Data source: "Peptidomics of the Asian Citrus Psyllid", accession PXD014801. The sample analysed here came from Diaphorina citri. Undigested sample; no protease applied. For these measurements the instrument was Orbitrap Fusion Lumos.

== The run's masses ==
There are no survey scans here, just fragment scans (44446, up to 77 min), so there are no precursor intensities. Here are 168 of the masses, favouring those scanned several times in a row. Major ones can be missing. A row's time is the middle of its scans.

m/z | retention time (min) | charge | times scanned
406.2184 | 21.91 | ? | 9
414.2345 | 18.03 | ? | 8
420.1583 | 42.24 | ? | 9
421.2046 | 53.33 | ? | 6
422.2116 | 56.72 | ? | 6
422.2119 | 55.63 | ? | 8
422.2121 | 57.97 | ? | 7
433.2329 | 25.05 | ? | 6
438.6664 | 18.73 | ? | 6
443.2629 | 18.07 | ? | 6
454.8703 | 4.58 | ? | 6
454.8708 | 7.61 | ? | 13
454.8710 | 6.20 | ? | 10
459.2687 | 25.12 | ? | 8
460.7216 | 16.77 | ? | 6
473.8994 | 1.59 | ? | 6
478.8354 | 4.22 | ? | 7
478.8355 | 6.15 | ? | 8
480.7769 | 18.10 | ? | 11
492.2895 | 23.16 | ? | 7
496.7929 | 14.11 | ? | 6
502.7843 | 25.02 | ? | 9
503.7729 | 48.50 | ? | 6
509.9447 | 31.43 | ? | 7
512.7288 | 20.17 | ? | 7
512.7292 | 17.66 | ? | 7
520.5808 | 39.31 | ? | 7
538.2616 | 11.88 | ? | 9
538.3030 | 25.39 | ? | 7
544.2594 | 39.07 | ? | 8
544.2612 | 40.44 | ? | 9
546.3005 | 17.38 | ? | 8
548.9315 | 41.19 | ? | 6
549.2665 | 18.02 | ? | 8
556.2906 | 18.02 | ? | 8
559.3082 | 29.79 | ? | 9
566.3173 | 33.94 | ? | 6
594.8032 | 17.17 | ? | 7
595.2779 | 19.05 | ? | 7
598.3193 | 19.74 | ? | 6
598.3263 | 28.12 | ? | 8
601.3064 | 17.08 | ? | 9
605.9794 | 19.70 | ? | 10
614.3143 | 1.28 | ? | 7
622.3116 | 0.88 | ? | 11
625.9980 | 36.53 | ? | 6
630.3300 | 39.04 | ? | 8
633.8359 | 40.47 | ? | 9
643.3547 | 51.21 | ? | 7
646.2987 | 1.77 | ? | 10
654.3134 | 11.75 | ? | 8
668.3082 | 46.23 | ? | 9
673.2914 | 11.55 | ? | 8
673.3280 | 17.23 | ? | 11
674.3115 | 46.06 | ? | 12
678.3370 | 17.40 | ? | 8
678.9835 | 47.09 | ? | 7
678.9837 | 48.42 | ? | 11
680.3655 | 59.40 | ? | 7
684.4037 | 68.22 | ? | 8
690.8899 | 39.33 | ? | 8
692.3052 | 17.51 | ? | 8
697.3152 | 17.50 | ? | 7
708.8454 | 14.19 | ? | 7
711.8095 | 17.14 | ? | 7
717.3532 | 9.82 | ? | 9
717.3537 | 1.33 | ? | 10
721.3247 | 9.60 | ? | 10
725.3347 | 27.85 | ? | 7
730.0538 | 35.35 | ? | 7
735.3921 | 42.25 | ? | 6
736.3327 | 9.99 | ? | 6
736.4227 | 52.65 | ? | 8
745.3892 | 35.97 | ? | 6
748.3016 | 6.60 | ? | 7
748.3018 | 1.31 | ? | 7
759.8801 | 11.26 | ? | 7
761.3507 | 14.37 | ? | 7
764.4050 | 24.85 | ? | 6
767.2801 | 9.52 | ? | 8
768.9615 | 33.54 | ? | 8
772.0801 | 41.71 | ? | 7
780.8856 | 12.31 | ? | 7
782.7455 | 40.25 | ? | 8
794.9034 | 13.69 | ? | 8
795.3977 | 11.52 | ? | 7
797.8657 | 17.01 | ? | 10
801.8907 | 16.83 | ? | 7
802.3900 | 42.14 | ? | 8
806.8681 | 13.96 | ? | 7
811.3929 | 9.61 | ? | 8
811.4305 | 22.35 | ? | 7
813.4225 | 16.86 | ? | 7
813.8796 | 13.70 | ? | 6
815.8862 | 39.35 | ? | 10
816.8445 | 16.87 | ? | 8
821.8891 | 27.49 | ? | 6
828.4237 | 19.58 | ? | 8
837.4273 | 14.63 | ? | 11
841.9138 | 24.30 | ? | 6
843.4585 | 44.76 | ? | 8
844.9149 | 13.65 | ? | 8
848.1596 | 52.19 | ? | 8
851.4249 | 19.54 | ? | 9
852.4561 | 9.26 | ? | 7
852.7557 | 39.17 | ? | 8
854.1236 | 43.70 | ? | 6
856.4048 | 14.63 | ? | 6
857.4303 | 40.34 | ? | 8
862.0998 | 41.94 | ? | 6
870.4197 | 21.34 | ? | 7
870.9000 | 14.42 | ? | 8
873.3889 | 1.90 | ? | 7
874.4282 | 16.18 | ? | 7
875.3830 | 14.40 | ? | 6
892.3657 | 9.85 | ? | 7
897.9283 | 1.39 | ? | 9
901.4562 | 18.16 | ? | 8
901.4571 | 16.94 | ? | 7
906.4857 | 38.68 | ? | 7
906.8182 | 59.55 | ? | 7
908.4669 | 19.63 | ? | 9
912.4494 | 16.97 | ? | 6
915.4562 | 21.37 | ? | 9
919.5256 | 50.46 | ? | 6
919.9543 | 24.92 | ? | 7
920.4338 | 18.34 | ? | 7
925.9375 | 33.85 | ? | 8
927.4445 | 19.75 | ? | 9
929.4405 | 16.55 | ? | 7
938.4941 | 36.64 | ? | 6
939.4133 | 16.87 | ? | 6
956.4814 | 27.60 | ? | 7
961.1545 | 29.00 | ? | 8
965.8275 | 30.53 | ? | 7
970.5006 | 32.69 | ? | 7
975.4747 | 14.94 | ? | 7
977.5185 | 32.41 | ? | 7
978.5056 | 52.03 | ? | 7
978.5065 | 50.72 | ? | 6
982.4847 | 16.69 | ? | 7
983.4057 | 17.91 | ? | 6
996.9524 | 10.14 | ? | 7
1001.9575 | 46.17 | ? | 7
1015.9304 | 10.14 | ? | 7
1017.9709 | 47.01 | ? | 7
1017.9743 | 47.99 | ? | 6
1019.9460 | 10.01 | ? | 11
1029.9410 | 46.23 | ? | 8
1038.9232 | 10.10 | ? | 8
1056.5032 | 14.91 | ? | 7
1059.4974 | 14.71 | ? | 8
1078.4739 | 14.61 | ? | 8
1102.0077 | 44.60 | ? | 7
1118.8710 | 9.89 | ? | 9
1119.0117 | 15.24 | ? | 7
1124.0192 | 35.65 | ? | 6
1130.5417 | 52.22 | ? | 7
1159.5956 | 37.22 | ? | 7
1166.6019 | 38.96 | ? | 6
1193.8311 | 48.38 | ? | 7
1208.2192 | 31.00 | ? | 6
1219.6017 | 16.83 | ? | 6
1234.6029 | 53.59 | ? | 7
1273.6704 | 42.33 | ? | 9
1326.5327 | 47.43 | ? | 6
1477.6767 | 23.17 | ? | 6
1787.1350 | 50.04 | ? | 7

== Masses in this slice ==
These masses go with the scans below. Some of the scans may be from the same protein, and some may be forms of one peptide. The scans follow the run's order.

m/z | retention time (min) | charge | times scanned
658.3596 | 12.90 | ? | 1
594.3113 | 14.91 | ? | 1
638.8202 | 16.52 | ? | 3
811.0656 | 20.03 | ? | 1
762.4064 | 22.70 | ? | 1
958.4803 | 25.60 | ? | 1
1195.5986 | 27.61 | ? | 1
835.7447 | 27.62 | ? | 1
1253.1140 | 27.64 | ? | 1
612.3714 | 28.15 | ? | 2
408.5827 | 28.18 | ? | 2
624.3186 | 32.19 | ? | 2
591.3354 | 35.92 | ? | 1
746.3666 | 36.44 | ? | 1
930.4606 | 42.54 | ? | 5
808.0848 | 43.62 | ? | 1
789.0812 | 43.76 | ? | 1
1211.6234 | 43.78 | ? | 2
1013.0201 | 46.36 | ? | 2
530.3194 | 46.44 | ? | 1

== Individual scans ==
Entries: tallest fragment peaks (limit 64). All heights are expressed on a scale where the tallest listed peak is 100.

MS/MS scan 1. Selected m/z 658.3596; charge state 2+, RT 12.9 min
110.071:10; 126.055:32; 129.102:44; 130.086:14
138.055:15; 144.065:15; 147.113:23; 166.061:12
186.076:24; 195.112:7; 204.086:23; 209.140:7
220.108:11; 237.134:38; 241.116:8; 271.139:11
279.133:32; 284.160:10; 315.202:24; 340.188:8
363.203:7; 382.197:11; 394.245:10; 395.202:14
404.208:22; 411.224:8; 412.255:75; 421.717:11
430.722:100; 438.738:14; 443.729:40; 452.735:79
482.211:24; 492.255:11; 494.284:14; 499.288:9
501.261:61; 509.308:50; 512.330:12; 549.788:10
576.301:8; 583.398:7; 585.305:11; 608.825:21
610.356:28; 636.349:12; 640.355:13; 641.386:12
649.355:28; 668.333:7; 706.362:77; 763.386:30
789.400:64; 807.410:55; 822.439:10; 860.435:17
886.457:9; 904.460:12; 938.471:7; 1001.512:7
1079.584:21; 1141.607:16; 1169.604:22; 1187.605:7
Match: VHTRPDTPPPAK
P(correct): 0.99
Close rivals: none
Protein: Ornithine aminotransferase (LOC103507688, A0A3Q0IPS2)
Identified fragments:
452.74	b8++
706.36	b6+
412.26	y4+
789.40	b7-H2O+
501.26	b9++
807.41	b7+
509.31	y5+
129.10	y1-H2O+
443.73	b8-H2O++
237.13	b2+
649.36	prec-H2O++
610.36	y6+
315.20	y3+
147.11	y1+
1169.60	b11+
404.21	b7++
608.83	y11++
1079.58	y10+
1141.61	a11+
130.09	y1-NH3+
395.20	b7-H2O++
494.28	b4+
904.46	b8+
585.31	b11++
492.26	b9-H2O++
822.44	y8+
394.25	y4-H2O+
549.79	b10++
110.07	immonium H
886.46	b8-H2O+
576.30	b11-H2O++
195.11	int. PP
363.20	int. PPPA
1001.51	b9+
209.14	a2+

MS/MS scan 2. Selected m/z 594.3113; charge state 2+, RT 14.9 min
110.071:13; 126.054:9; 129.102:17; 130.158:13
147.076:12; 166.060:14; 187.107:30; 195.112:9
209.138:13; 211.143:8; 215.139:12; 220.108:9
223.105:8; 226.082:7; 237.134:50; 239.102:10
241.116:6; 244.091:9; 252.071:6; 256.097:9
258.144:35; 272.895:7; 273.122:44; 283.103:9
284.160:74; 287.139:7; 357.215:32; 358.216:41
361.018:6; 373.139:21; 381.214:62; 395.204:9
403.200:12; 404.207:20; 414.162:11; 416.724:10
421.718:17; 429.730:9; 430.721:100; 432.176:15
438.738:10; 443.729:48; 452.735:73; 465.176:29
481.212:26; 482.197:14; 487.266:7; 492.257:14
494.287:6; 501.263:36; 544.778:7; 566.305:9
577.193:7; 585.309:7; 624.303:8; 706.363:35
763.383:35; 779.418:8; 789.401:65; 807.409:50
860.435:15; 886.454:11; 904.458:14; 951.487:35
Relative to scan 1, this peptide measures about 128.10 Da lighter. Shared peaks include that scan's b2+, b4+, b6+, b7+, b7++, b8+, b8++ and b9++. Moved by the same mass, divided by the ion's charge: that scan's y3+ to 187.11 (y2+ here), y4+ to 284.16 (y3+ here), y5+ to 381.21 (y4+ here), y10+ to 951.49 (y9+ here), y11++ to 544.78 (y10++ here).
Match: VHTRPDTPPPA
P(correct): 0.98
Close rivals: none
Protein: Ornithine aminotransferase (LOC103507688, A0A3Q0IPS2)
Identified fragments:
284.16	y3+
452.74	b8++
789.40	b7-H2O+
381.21	y4+
807.41	b7+
237.13	b2+
443.73	b8-H2O++
501.26	b9++
706.36	b6+
951.49	y9+
187.11	y2+
404.21	b7++
492.26	b9-H2O++
904.46	b8+
110.07	immonium H
209.14	a2+
886.45	b8-H2O+
395.20	b7-H2O++
195.11	int. PP
779.42	a7+
544.78	y10++
585.31	prec-H2O++
494.29	b4+

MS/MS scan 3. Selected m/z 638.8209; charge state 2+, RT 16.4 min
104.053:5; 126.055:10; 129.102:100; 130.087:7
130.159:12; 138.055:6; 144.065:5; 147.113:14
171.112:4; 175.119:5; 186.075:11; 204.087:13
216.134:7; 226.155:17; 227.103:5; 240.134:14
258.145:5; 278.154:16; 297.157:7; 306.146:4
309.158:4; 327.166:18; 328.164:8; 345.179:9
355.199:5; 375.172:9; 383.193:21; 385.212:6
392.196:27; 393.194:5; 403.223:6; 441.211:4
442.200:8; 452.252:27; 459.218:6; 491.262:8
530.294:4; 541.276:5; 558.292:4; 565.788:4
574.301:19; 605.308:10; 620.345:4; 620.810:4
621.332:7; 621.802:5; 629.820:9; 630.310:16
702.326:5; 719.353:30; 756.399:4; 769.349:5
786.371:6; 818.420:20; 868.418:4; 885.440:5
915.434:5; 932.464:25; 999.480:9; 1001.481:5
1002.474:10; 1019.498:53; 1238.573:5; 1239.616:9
Match: (+42.01)-SKSNVNNVNMK
P(correct): 0.99
Close rivals: none
Protein: V-type proton ATPase subunit H (LOC103504881, A0A1S3CTK5)
Identified fragments:
129.10	y1-H2O+
1019.50	y9+
719.35	y6+
392.20	y3+
932.46	y8+
818.42	y7+
574.30	y10++
327.17	b3-H2O+
278.15	y2+
630.31	prec-NH3++
240.13	b2-H2O+
147.11	y1+
1002.47	y9-NH3+
605.31	y5+
999.48	b9+
375.17	y3-NH3+
345.18	b3+
629.82	prec-H2O++
491.26	y4+
328.16	int. NVN
442.20	b4-NH3+
130.09	y1-NH3+
216.13	int. KS
459.22	b4+
786.37	b7+
258.15	b2+
769.35	b7-NH3+
915.43	y8-NH3+
104.05	immonium M
1001.48	y9-H2O+
885.44	b8+
702.33	y6-NH3+
558.29	b5+
441.21	b4-H2O+
868.42	b8-NH3+
530.29	a5+
565.79	y10-NH3++

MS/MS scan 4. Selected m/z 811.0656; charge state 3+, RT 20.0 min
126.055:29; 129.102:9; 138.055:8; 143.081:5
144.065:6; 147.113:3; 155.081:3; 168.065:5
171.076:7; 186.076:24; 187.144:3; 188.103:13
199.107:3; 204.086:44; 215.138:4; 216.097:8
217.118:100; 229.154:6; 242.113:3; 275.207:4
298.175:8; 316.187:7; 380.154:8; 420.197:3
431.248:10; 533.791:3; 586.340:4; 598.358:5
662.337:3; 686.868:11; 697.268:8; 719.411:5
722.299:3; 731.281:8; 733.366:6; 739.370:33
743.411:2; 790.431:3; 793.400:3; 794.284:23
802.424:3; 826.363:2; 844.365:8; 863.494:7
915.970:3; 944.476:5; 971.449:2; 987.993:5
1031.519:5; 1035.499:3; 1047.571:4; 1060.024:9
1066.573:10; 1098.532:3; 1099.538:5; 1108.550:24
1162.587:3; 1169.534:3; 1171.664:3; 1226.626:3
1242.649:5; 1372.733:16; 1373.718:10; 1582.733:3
Match: NTPGSSGSEEIPLDEKKEEEKK
P(correct): 0.99
Close rivals: none
Protein: NADH dehydrogenase [ubiquinone] iron-sulfur protein 3, mitochondrial (LOC103513123, A0A1S3D7M0)
Identified fragments:
739.37	y20+++
1108.55	y20++
1372.73	y11+
188.10	a2+
686.87	y11++
129.10	y1-H2O+
1060.02	y19++
216.10	b2+
987.99	y17++
1099.54	y20-H2O++
944.48	y16++
1031.52	y18++
275.21	y2+
1047.57	y8+
790.43	y6+
915.97	y15++
147.11	y1+
662.34	y5+
1162.59	y9+
242.11	int. PGS
743.41	y12++

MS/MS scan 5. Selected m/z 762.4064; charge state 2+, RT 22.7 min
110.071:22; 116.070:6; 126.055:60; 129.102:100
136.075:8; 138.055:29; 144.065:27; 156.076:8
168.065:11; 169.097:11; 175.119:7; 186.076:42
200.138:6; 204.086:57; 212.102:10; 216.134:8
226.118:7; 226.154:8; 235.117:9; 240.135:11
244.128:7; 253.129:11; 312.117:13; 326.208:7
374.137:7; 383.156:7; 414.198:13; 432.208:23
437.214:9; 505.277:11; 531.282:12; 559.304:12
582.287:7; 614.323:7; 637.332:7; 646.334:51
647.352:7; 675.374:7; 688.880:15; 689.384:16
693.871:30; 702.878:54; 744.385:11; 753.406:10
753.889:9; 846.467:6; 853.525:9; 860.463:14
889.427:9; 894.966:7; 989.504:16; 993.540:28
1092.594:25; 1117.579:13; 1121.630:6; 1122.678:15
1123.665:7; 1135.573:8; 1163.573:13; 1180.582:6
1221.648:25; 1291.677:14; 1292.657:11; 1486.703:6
Match: SSKEVFEREAKIT
P(correct): 0.99
Close rivals: none
Protein: Ornithine aminotransferase (LOC103507688, A0A3Q0IPS2)
Identified fragments:
702.88	b12++
646.33	b11++
693.87	b12-H2O++
993.54	y8+
1092.59	y9+
1221.65	y10+
432.21	b4+
1291.68	b11+
1163.57	b10+
414.20	b4-H2O+
531.28	b5+
753.41	prec-H2O++
753.89	prec-NH3++
1135.57	a10+
675.37	y11++
637.33	b11-H2O++
582.29	b10++
846.47	y7+

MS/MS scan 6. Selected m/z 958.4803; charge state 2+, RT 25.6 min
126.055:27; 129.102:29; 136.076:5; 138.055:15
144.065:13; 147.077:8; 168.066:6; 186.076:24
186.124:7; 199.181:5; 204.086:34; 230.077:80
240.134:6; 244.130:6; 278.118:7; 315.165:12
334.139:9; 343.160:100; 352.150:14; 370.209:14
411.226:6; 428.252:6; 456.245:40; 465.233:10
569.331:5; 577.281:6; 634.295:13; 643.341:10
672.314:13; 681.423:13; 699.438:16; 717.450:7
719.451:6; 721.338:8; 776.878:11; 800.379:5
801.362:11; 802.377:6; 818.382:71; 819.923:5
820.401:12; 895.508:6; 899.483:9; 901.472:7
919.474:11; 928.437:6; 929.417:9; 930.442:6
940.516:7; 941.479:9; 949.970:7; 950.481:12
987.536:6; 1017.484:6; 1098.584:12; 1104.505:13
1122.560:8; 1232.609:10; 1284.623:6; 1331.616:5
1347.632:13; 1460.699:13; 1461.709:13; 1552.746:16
Match: DNLIIDKSAQPSGKGNMQ
P(correct): 0.99
Close rivals: none
Protein: Phosphatidylinositol-binding clathrin assembly protein LAP (LOC103516095, A0A1S3DCN5)
Identified fragments:
343.16	b3+
230.08	b2+
818.38	y8+
456.25	b4+
370.21	int. PSGK
1347.63	y13+
1461.71	y14+ M+1
1104.51	y11+
1460.70	y14+
634.30	y6+
1098.58	b10+
315.17	a3+
801.36	y8-NH3+
1232.61	y12+
929.42	y9-NH3+
899.48	b8+
147.08	y1+
721.34	y7+
278.12	y2+
949.97	prec-NH3++
186.12	int. GK
577.28	y5+
244.13	int. DK
1017.48	y10+
428.25	a4+
928.44	y9-H2O+
800.38	y8-H2O+
819.92	b16++
569.33	b5+

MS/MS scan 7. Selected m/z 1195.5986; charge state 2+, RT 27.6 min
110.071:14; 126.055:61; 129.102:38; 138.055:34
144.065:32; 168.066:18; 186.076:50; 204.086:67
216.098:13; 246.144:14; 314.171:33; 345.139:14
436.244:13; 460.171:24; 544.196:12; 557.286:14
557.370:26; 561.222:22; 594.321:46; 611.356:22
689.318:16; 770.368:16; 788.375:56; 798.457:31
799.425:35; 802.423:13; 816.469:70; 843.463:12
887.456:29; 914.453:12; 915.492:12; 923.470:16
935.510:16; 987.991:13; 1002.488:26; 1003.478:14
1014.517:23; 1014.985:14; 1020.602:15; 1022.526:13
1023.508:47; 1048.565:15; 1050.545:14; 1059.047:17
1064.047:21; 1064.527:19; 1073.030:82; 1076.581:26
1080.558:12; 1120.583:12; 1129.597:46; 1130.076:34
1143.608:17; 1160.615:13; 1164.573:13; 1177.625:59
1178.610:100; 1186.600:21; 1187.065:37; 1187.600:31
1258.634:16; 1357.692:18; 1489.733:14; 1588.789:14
Match: TNEDTKVVDETKEVKEEAVIN
P(correct): 0.99
Close rivals: none
Protein: Failed axon connections (LOC108254655, A0A3Q0IJ25)
Identified fragments:
1073.03	b19++
788.38	b7+
1023.51	b18++
1129.60	b20++
1187.07	prec-NH3++
314.17	int. VVD
887.46	b8+
1002.49	b9+
460.17	b4+
1014.52	y18-H2O++
561.22	b5+
1186.60	prec-H2O++
1064.05	b19-H2O++
1064.53	b19-NH3++
689.32	b6+
770.37	b7-H2O+
923.47	b16++
246.14	y2+
345.14	b3+
1588.79	b14+
1014.99	b18-NH3++
1489.73	b13+
987.99	b17++
216.10	b2+
802.42	y7+
915.49	y16++
914.45	b16-H2O++
1120.58	b20-H2O++
544.20	b5-NH3+

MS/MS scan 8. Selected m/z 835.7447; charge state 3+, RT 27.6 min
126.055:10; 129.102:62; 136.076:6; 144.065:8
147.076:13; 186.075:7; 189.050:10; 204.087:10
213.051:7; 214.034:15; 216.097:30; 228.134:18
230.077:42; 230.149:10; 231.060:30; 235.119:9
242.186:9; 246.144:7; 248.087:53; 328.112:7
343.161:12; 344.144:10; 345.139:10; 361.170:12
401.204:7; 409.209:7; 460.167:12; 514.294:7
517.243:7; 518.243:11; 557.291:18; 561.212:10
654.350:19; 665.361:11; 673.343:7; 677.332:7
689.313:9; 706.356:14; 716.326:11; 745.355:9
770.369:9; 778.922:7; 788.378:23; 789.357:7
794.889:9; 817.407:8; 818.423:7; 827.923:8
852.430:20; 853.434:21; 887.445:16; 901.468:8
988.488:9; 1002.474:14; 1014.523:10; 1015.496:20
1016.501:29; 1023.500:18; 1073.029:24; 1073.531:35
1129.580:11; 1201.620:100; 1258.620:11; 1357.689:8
Relative to scan 7, the neutral mass is about 115.03 Da heavier. The peaks in common include scan 7's b5+, b6+, b7+, b8+, b9+, b18++, b19++ and b20++. Shifted by that mass: scan 7's y2+ to 361.17 (y3+ here).
Match: TNEDTKVVDETKEVKEEAVIND
P(correct): 0.99
Close rivals: none
Protein: Failed axon connections (LOC108254655, A0A3Q0IJ25)
Identified fragments:
248.09	y2+
230.08	y2-H2O+
1073.53	b19++ M+1
216.10	b2+
231.06	y2-NH3+
1073.03	b19++
788.38	b7+
1023.50	b18++
887.45	b8+
1002.47	b9+
361.17	y3+
460.17	b4+
343.16	y3-H2O+
1129.58	b20++
344.14	y3-NH3+
1014.52	y18-H2O++
561.21	b5+
345.14	b3+
770.37	b7-H2O+
689.31	b6+
745.36	b13++
794.89	b14++
1357.69	y12-NH3+
328.11	b3-NH3+
789.36	y7+

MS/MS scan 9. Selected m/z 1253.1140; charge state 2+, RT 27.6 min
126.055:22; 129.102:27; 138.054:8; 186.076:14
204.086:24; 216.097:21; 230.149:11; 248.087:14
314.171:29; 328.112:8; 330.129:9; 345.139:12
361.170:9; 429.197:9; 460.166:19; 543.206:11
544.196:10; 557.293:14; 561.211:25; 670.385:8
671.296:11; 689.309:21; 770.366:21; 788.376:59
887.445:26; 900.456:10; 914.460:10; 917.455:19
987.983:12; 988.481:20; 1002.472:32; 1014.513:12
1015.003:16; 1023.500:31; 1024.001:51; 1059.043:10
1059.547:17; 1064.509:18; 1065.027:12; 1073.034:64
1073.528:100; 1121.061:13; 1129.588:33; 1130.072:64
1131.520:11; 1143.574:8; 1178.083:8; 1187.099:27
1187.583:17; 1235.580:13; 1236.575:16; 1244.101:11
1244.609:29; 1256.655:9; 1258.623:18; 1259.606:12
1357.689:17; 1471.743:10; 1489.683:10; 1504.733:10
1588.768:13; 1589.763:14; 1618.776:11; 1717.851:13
Same neutral mass as scan 8, at another charge and at about the same time. The peaks in common include scan 8's b6+, b7+, b8+, b9+, b18++, b19++, y2+ and y3+.
Match: TNEDTKVVDETKEVKEEAVIND
P(correct): 0.99
Close rivals: none
Protein: Failed axon connections (LOC108254655, A0A3Q0IJ25)
Identified fragments:
1073.53	b19++ M+1
1073.03	b19++
788.38	b7+
1024.00	b18++ M+1
1002.47	b9+
1023.50	b18++
1244.61	prec-NH3++
314.17	int. VVD
887.45	b8+
561.21	b5+
689.31	b6+
770.37	b7-H2O+
216.10	b2+
988.48	b17++ M+1
917.46	y8+
460.17	b4+
1064.51	b19-NH3++
1357.69	y12-NH3+
1589.76	b14+ M+1
248.09	y2+
1121.06	b20-NH3++
1588.77	b14+
1717.85	y15+
987.98	b17++
345.14	b3+
1618.78	y14+
1244.10	prec-H2O++
230.15	int. TK
543.21	b5-H2O+
1131.52	b10+
671.30	b6-H2O+
900.46	y16-NH3++
914.46	b16-H2O++
361.17	y3+
429.20	int. EEAV
330.13	int. EEA
1178.08	b21-NH3++
328.11	b3-NH3+

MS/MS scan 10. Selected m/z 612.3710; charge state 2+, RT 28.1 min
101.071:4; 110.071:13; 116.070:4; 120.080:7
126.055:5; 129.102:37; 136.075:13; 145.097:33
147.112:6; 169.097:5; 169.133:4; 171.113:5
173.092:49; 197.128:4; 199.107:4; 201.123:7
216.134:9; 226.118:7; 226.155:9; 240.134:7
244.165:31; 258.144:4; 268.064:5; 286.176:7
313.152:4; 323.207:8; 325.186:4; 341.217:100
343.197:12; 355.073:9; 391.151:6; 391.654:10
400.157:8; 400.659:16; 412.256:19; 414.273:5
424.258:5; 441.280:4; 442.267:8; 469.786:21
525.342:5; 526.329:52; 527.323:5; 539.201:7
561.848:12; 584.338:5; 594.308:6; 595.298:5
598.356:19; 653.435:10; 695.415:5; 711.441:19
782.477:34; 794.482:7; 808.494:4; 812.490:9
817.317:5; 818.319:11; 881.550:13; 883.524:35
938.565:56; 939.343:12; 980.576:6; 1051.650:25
Match: TALGVEKLAPPK
P(correct): 0.99
Close rivals: none
Protein: Short-chain dehydrogenase/reductase family 16C member 6-like (LOC103504833, A0A3Q0IP36)
Identified fragments:
341.22	y3+
938.57	y9+
526.33	y10++
173.09	b2+
129.10	y1-H2O+
883.52	b9+
782.48	y7+
145.10	a2+
244.17	y2+
1051.65	y10+
469.79	y9++
412.26	y4+
881.55	y8+
343.20	b4+
561.85	y11++
653.44	y6+
226.16	y2-H2O+
812.49	b8+
442.27	b5+
323.21	y3-H2O+
240.13	int. EK-H2O
286.18	b3+
794.48	b8-H2O+
147.11	y1+
980.58	b10+
525.34	y5+
414.27	a5+
171.11	int. LG
424.26	b5-H2O+
169.10	int. AP
441.28	y8++
325.19	b4-H2O+
258.14	int. EK

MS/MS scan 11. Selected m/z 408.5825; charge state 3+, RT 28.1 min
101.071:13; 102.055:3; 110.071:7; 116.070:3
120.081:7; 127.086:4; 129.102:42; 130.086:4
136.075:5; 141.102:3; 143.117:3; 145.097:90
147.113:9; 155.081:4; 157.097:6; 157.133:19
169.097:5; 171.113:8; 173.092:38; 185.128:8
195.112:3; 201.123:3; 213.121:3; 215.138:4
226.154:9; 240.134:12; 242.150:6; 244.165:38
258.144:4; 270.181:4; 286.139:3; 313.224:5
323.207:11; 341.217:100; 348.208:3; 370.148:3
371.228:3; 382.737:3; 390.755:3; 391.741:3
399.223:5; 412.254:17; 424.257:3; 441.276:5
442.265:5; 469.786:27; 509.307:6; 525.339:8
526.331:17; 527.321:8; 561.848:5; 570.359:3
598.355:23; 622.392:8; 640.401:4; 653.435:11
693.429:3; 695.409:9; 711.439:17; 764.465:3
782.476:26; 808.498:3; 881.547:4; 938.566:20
The same neutral mass as scan 10, at another charge and at about the same time. Recurring here: scan 10's y6+, y7+, y8+, y8++, y9+, y9++, y10++ and y11++.
Match: TALGVEKLAPPK
P(correct): 0.99
Close rivals: none
Protein: Short-chain dehydrogenase/reductase family 16C member 6-like (LOC103504833, A0A3Q0IP36)
Identified fragments:
341.22	y3+
145.10	a2+
129.10	y1-H2O+
244.17	y2+
173.09	b2+
469.79	y9++
782.48	y7+
938.57	y9+
157.13	int. AL-CO
412.25	y4+
526.33	y10++
240.13	int. EK-H2O
653.44	y6+
323.21	y3-H2O+
147.11	y1+
226.15	y2-H2O+
171.11	y3++
185.13	int. AL
525.34	y5+
242.15	int. ALG
157.10	int. GV
313.22	int. KLA
442.27	b5+
441.28	y8++
169.10	int. AP
561.85	y11++
399.22	int. LGVE
881.55	y8+
270.18	int. LGV
258.14	int. EK
155.08	b2-H2O+
130.09	y1-NH3+
195.11	int. PP
286.14	int. GVE
102.06	immonium E
382.74	y7-H2O++
424.26	b5-H2O+
764.47	y7-H2O+
371.23	int. EKL
141.10	int. AP-CO
391.74	y7++

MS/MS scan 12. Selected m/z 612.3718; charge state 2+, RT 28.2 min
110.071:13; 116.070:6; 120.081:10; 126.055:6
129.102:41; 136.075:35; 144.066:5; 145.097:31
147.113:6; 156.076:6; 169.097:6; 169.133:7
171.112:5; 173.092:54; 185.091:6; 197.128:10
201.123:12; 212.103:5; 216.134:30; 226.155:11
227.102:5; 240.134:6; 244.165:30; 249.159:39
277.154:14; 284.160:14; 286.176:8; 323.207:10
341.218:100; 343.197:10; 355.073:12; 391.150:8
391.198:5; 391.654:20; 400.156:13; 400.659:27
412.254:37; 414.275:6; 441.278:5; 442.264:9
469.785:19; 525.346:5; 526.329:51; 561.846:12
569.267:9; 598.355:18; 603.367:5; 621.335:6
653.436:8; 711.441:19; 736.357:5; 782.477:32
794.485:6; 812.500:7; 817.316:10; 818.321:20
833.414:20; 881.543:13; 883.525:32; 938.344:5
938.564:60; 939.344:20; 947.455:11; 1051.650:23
The same precursor as scan 10 and at about the same time. Recurring here: that scan's y7+, y8+, y8++, y9+, y9++, y10+, y10++ and y11++.
Match: TALGVEKLAPPK
P(correct): 0.99
Close rivals: none
Protein: Short-chain dehydrogenase/reductase family 16C member 6-like (LOC103504833, A0A3Q0IP36)
Identified fragments:
341.22	y3+
938.56	y9+
173.09	b2+
526.33	y10++
129.10	y1-H2O+
412.25	y4+
782.48	y7+
883.53	b9+
145.10	a2+
244.17	y2+
1051.65	y10+
469.79	y9++
881.54	y8+
561.85	y11++
226.16	y2-H2O+
343.20	b4+
323.21	y3-H2O+
442.26	b5+
653.44	y6+
286.18	b3+
794.49	b8-H2O+
147.11	y1+
169.10	int. AP
603.37	prec-H2O++
171.11	int. LG
441.28	y8++

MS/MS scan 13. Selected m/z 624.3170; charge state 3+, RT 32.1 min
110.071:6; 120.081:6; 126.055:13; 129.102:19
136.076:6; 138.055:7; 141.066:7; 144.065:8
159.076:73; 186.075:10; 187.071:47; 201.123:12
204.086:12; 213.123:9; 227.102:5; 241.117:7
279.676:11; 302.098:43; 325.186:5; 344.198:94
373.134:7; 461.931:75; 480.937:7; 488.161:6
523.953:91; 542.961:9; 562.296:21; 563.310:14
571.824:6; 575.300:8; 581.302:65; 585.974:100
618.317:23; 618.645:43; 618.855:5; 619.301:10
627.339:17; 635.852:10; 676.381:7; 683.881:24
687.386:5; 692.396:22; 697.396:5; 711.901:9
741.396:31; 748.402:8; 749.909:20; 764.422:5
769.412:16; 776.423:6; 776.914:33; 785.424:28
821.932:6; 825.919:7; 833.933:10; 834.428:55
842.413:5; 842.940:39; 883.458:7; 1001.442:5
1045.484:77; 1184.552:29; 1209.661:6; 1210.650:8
Match: DADADLQARLDNLRRE
P(correct): 0.90
Close rivals: none
Protein: Charged multivesicular body protein 2a isoform X1 (LOC103518178, A0A1S3DI33)
Identified fragments:
585.97	y15+++
344.20	y5++
523.95	y13+++
159.08	a2+
834.43	y14-NH3++
187.07	b2+
618.65	prec-NH3+++
302.10	b3+
842.94	y14++
776.91	y13-NH3++
741.40	y12-NH3++
1184.55	b11+
785.42	y13++
683.88	y11-NH3++
618.32	prec-H2O+++
692.40	y11++
562.30	y14+++
749.91	y12++
627.34	y10-NH3++
563.31	y9-NH3++
833.93	y14-H2O++
635.85	y10++
373.13	b4+
571.82	y9++
488.16	b5+
776.42	y13-H2O++
687.39	y5+

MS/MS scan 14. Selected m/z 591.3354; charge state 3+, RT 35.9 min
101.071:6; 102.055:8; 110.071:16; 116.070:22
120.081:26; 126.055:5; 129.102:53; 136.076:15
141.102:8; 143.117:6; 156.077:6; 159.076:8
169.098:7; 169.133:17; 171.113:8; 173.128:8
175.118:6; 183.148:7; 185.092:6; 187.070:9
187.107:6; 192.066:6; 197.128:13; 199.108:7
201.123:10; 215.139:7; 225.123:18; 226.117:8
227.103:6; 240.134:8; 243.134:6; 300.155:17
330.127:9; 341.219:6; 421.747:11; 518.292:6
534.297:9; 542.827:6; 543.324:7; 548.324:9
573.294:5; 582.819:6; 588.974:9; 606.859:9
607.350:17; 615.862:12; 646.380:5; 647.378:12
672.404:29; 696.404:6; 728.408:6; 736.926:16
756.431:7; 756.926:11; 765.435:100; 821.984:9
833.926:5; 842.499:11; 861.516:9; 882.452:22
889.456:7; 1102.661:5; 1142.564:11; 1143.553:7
Match: (+42.01)-SLGEIQQLSKKETIR
P(correct): 0.99
Close rivals: none
Protein: Alanine--glyoxylate aminotransferase 2-like (LOC113470722, A0A3Q0J9L0)
Identified fragments:
765.44	y13++
672.40	y11++
225.12	b2-H2O+
300.16	b3+
607.35	y10-NH3++
736.93	y12++
615.86	y10++
756.93	y13-NH3++
201.12	int. LS
861.52	y7+
548.32	y14+++
821.98	y14++
606.86	y10-H2O++
187.07	int. GE
173.13	int. LS-CO
171.11	int. LG
102.06	a1+
159.08	int. GE-CO
215.14	a2+
756.43	y13-H2O++
543.32	y9-NH3++
542.83	y9-H2O++
175.12	y1+
143.12	int. LG-CO
101.07	immonium Q
728.41	y12-NH3++
518.29	y4+
243.13	b2+
1102.66	y9+

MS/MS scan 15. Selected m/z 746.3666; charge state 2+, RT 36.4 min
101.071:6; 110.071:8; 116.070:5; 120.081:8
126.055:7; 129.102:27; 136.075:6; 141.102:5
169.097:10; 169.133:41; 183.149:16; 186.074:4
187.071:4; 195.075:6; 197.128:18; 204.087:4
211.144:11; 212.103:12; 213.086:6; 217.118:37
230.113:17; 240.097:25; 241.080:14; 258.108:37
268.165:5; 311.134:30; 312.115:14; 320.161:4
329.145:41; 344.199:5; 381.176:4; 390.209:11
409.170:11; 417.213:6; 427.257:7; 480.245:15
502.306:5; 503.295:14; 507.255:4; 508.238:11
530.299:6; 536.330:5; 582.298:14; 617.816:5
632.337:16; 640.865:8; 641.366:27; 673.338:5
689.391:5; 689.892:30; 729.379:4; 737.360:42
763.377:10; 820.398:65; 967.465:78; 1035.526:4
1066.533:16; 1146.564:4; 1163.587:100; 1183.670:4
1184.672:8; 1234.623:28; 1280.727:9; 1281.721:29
Match: QEAPVFGMELSRQ
P(correct): 0.99
Close rivals: none
Protein: TOM1-like protein 2 isoform X1 (LOC103512928, A0A3Q0J5R5)
Identified fragments:
1163.59	y10+
967.47	y8+
820.40	y7+
737.36	prec-H2O++
169.13	int. PV-CO
329.15	b3+
258.11	b2+
311.13	b3-H2O+
1234.62	y11+
240.10	b2-H2O+
197.13	int. PV
230.11	a2+
1066.53	y9+
632.34	y5+
241.08	b2-NH3+
312.12	b3-NH3+
503.30	y4+
582.30	y10++
508.24	b5-NH3+
409.17	b4-NH3+
390.21	y3+
763.38	y6+
169.10	int. AP
120.08	immonium F
101.07	a1+
673.34	b12++
617.82	y11++
141.10	int. AP-CO
268.17	int. APV
344.20	int. PVF
1146.56	y10-NH3+
507.26	b5-H2O+

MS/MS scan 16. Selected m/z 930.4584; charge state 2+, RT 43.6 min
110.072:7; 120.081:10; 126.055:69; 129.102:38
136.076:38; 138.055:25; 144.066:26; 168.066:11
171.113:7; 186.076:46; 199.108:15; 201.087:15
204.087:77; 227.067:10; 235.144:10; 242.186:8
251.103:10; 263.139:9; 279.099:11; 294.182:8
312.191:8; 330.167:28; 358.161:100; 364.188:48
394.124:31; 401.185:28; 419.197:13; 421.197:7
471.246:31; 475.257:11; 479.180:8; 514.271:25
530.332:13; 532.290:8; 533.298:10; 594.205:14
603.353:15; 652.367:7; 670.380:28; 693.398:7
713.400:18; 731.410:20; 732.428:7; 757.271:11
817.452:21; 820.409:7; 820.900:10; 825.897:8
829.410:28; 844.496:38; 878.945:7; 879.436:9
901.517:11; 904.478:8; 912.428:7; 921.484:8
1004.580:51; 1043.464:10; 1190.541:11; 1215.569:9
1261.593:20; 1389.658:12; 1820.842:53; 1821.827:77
Match: (+42.01)-SDLLKAFSKNDSSSYVG
P(correct): 0.90
Close rivals: none
Protein: Septin (LOC103510464, A0A1S4EDM1)
Identified fragments:
358.16	b3+
136.08	immonium Y
471.25	b4+
330.17	a3+
670.38	b6+
817.45	b7+
1261.59	y12+
1389.66	y13+
1190.54	y11+
227.07	b2-H2O+
120.08	immonium F
1043.46	y10+
904.48	b8+
652.37	b6-H2O+

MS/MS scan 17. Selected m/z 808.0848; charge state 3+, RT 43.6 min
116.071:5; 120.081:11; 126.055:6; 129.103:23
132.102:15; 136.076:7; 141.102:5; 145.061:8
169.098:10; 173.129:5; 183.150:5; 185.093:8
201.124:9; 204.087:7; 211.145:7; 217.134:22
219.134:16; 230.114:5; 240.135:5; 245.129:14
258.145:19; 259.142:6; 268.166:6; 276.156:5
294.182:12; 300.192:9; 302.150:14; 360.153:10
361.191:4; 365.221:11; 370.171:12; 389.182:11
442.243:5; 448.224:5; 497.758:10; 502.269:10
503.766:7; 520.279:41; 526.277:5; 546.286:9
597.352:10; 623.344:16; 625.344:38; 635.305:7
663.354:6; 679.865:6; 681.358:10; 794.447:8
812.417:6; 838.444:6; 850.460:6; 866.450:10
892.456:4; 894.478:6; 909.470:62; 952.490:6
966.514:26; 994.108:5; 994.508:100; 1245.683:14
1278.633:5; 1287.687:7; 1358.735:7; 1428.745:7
Match: GSPRQVPSGQPPVASTQLDPFGSL
P(correct): 0.99
Close rivals: none
Protein: Phosphatidylinositol-binding clathrin assembly protein LAP (LOC103516095, A0A1S3DCN5)
Identified fragments:
994.51	b10+
520.28	y5+
625.34	b6+
966.51	a10+
217.13	int. PF-CO
258.15	y3-H2O+
219.13	y2+
132.10	y1+
245.13	int. PF
302.15	int. PFG
370.17	int. PSGQ
294.18	int. PPV
389.18	int. PFGS
120.08	immonium F
365.22	int. PPVA
360.15	int. DPF
866.45	b9+
497.76	b10++
502.27	y5-H2O+
597.35	a6+
546.29	b11++
201.12	y2-H2O+
145.06	b2+
185.09	int. SP
1287.69	b13+
1428.75	y14+
1358.74	b14+
635.31	y6+
894.48	b18++
679.87	b14++
268.17	int. PVA
526.28	b5+
230.11	int. TQ
276.16	y3+

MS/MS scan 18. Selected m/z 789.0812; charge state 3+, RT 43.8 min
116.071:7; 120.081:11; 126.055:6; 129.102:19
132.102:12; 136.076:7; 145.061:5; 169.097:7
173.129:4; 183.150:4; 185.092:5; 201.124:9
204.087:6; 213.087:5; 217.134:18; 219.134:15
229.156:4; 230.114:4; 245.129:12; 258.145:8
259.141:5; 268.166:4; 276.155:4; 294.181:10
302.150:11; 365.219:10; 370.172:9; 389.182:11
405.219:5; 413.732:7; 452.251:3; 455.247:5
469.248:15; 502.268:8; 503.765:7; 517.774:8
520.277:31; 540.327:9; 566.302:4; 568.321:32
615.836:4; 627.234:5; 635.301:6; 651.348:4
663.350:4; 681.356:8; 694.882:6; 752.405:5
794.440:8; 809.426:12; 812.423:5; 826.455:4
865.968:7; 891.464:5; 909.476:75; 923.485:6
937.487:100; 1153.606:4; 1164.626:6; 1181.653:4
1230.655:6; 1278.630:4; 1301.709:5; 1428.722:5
Against scan 17, this peptide measures about 57.01 Da lighter. Shared peaks include scan 17's y1+, y2+, y3+, y5+, y6+ and y14+. Shifted by that mass, divided by the ion's charge: that scan's b6+ to 568.32 (b5+ here), b9+ to 809.43 (b8+ here), b10+ to 937.49 (b9+ here), b11++ to 517.77 (b10++ here), b13+ to 1230.66 (b12+ here).
Match: SPRQVPSGQPPVASTQLDPFGSL
P(correct): 0.99
Close rivals: none
Protein: Phosphatidylinositol-binding clathrin assembly protein LAP (LOC103516095, A0A1S3DCN5)
Identified fragments:
937.49	b9+
568.32	b5+
520.28	y5+
217.13	int. PF-CO
469.25	b4+
219.13	y2+
809.43	b8+
245.13	int. PF
132.10	y1+
302.15	int. PFG
120.08	immonium F
389.18	int. PFGS
294.18	int. PPV
365.22	int. PPVA
201.12	y2-H2O+
370.17	int. PSGQ
540.33	a5+
517.77	b10++
258.15	y3-H2O+
502.27	y5-H2O+
865.97	b17++
1230.66	b12+
635.30	y6+
923.49	b18++
145.06	int. SG
1428.72	y14+
185.09	b2+
213.09	int. DP
752.41	b7+
1301.71	b13+
405.22	b8++
230.11	int. TQ
566.30	b11++
276.16	y3+
651.35	b13++
615.84	b12++
268.17	int. PVA
452.25	int. PPVAS

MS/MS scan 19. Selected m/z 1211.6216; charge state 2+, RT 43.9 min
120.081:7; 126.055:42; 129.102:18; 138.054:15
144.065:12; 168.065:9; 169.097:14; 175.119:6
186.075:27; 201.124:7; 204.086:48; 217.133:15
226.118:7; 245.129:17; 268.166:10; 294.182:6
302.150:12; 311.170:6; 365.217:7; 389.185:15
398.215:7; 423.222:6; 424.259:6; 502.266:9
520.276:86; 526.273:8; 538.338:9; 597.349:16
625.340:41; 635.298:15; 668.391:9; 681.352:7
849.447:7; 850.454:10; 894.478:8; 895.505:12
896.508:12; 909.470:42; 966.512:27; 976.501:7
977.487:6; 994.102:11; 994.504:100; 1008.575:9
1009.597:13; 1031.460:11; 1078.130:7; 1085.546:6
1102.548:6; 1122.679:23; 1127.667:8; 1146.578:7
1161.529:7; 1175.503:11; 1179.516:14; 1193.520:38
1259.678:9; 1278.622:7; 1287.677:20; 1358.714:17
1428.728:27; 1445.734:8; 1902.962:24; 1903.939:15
The same neutral mass as scan 17, in a different charge state and at about the same time. Shared peaks include that scan's b6+, b10+, b13+, b14+, b18++, y5+, y6+ and y14+.
Match: GSPRQVPSGQPPVASTQLDPFGSL
P(correct): 0.90
Close rivals: none
Protein: Phosphatidylinositol-binding clathrin assembly protein LAP (LOC103516095, A0A1S3DCN5)
Identified fragments:
994.50	b10+
520.28	y5+
625.34	b6+
1428.73	y14+
966.51	a10+
1902.96	b19+
1287.68	b13+
1358.71	b14+
597.35	a6+
635.30	y6+
302.15	int. PFG
268.17	int. PVA
1259.68	a13+
502.27	y5-H2O+
526.27	b5+
894.48	b18++
1445.73	b15+
120.08	immonium F
201.12	y2-H2O+
976.50	b10-H2O+
365.22	int. PPVA
398.22	b4+
1102.55	b22++
294.18	int. PPV
423.22	y4+
977.49	y9+

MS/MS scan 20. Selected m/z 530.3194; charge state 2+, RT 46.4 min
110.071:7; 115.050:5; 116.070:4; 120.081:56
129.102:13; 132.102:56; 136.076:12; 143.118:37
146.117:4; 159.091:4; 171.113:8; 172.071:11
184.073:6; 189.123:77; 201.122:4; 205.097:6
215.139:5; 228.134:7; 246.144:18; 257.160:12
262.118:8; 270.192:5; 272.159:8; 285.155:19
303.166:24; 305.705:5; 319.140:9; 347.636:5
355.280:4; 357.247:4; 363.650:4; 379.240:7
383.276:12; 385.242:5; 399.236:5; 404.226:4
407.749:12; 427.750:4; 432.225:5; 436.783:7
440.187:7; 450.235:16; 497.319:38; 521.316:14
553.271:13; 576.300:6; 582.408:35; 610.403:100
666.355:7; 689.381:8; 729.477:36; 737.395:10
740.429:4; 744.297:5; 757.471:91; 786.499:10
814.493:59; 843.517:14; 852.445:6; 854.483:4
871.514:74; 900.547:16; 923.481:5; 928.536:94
Match: RILNLFGGGI
P(correct): 0.99
Close rivals: none
Protein: Uncharacterized protein LOC103511713 (LOC103511713, A0A3Q0IYB8)
Identified fragments:
610.40	b5+
928.54	b9+
757.47	b6+
189.12	y2+
871.51	b8+
814.49	b7+
132.10	y1+
120.08	immonium F
497.32	b4+
729.48	a6+
582.41	a5+
303.17	y4+
285.16	y4-H2O+
246.14	y3+
450.24	y5+
521.32	prec-H2O++
843.52	a8+
407.75	b7++
383.28	b3+
172.07	int. GGG
786.50	a7+
319.14	int. FGGG
262.12	int. FGG
171.11	y2-H2O+
228.13	y3-H2O+
379.24	b6++
205.10	int. FG
399.24	b7-NH3++
270.19	b2+
305.71	b5++
432.23	int. NLFG
115.05	int. GG
854.48	b8-NH3+
355.28	a3+
427.75	b8-NH3++

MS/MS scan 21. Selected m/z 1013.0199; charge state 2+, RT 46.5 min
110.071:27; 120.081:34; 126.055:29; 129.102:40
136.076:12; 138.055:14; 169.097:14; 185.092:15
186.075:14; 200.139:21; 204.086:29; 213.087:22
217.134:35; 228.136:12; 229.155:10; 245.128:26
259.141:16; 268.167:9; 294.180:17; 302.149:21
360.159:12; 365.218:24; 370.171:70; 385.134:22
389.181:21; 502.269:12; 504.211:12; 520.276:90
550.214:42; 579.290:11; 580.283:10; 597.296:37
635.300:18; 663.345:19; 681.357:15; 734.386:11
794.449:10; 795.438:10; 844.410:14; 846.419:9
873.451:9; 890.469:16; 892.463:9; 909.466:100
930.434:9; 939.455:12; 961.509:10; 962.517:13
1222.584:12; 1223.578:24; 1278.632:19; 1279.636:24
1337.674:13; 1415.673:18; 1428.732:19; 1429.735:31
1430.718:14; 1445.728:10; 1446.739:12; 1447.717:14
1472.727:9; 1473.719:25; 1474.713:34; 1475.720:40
Against scan 18, the neutral mass is about 340.20 Da lighter. Recurring here: that scan's y5+, y6+ and y14+. Shifted by that mass: scan 18's b9+ to 597.30 (b6+ here), b12+ to 890.47 (b9+ here), b13+ to 961.51 (b10+ here).
Match: QVPSGQPPVASTQLDPFGSL
P(correct): 0.90
Close rivals: none
Protein: Phosphatidylinositol-binding clathrin assembly protein LAP (LOC103516095, A0A1S3DCN5)
Identified fragments:
520.28	y5+
370.17	int. PSGQ
597.30	b6+
120.08	immonium F
1429.74	y14+ M+1
365.22	int. PPVA
389.18	int. PFGS
200.14	a2+
302.15	int. PFG
1428.73	y14+
635.30	y6+
294.18	int. PPV
890.47	b9+
502.27	y5-H2O+
228.14	b2+
579.29	b6-H2O+
961.51	b10+
873.45	b9-NH3+

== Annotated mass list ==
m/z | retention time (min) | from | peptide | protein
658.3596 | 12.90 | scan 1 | VHTRPDTPPPAK | Ornithine aminotransferase (A0A3Q0IPS2)
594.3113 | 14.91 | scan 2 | VHTRPDTPPPA | Ornithine aminotransferase (A0A3Q0IPS2)
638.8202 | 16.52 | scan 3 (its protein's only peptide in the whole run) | (+42.01)-SKSNVNNVNMK | V-type proton ATPase subunit H (A0A1S3CTK5) (rests on one peptide)
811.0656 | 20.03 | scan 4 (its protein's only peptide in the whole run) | NTPGSSGSEEIPLDEKKEEEKK | NADH dehydrogenase [ubiquinone] iron-sulfur protein 3, mitochondrial (A0A1S3D7M0) (rests on one peptide)
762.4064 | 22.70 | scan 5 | SSKEVFEREAKIT | Ornithine aminotransferase (A0A3Q0IPS2)
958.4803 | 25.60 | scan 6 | DNLIIDKSAQPSGKGNMQ | Phosphatidylinositol-binding clathrin assembly protein LAP (A0A1S3DCN5)
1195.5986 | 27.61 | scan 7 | TNEDTKVVDETKEVKEEAVIN | Failed axon connections (A0A3Q0IJ25)
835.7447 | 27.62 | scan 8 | TNEDTKVVDETKEVKEEAVIND | Failed axon connections (A0A3Q0IJ25)
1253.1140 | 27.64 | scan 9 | TNEDTKVVDETKEVKEEAVIND | Failed axon connections (A0A3Q0IJ25)
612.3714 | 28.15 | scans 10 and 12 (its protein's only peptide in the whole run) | TALGVEKLAPPK | Short-chain dehydrogenase/reductase family 16C member 6-like (A0A3Q0IP36) (rests on one peptide)
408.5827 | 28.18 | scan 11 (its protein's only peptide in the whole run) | TALGVEKLAPPK | Short-chain dehydrogenase/reductase family 16C member 6-like (A0A3Q0IP36) (rests on one peptide)
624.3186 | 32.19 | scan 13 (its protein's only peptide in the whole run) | DADADLQARLDNLRRE | Charged multivesicular body protein 2a isoform X1 (A0A1S3DI33) (rests on one peptide)
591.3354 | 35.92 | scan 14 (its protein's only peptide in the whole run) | (+42.01)-SLGEIQQLSKKETIR | Alanine--glyoxylate aminotransferase 2-like (A0A3Q0J9L0) (rests on one peptide)
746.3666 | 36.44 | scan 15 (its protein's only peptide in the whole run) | QEAPVFGMELSRQ | TOM1-like protein 2 isoform X1 (A0A3Q0J5R5) (rests on one peptide)
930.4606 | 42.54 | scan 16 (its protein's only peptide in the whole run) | (+42.01)-SDLLKAFSKNDSSSYVG | Septin (A0A1S4EDM1) (rests on one peptide)
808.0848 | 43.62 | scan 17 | GSPRQVPSGQPPVASTQLDPFGSL | Phosphatidylinositol-binding clathrin assembly protein LAP (A0A1S3DCN5)
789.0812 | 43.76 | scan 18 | SPRQVPSGQPPVASTQLDPFGSL | Phosphatidylinositol-binding clathrin assembly protein LAP (A0A1S3DCN5)
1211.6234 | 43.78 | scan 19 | GSPRQVPSGQPPVASTQLDPFGSL | Phosphatidylinositol-binding clathrin assembly protein LAP (A0A1S3DCN5)
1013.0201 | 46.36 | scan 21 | QVPSGQPPVASTQLDPFGSL | Phosphatidylinositol-binding clathrin assembly protein LAP (A0A1S3DCN5)
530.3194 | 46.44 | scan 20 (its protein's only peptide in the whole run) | RILNLFGGGI | Uncharacterized protein LOC103511713 (A0A3Q0IYB8) (rests on one peptide)

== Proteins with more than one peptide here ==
- Scans 1, 2 and 5: 3 peptides of Ornithine aminotransferase (LOC103507688, A0A3Q0IPS2). These scans cover residues 53-77 of its 230 residues.
- Scans 6, 17, 18, 19 and 21: 4 peptides of Phosphatidylinositol-binding clathrin assembly protein LAP (LOC103516095, A0A1S3DCN5). These scans cover residues 502-519 and 585-608 of its 608 residues.
- Scans 7, 8 and 9: 2 peptides of Failed axon connections (LOC108254655, A0A3Q0IJ25). These scans cover residues 2-23 of its 130 residues.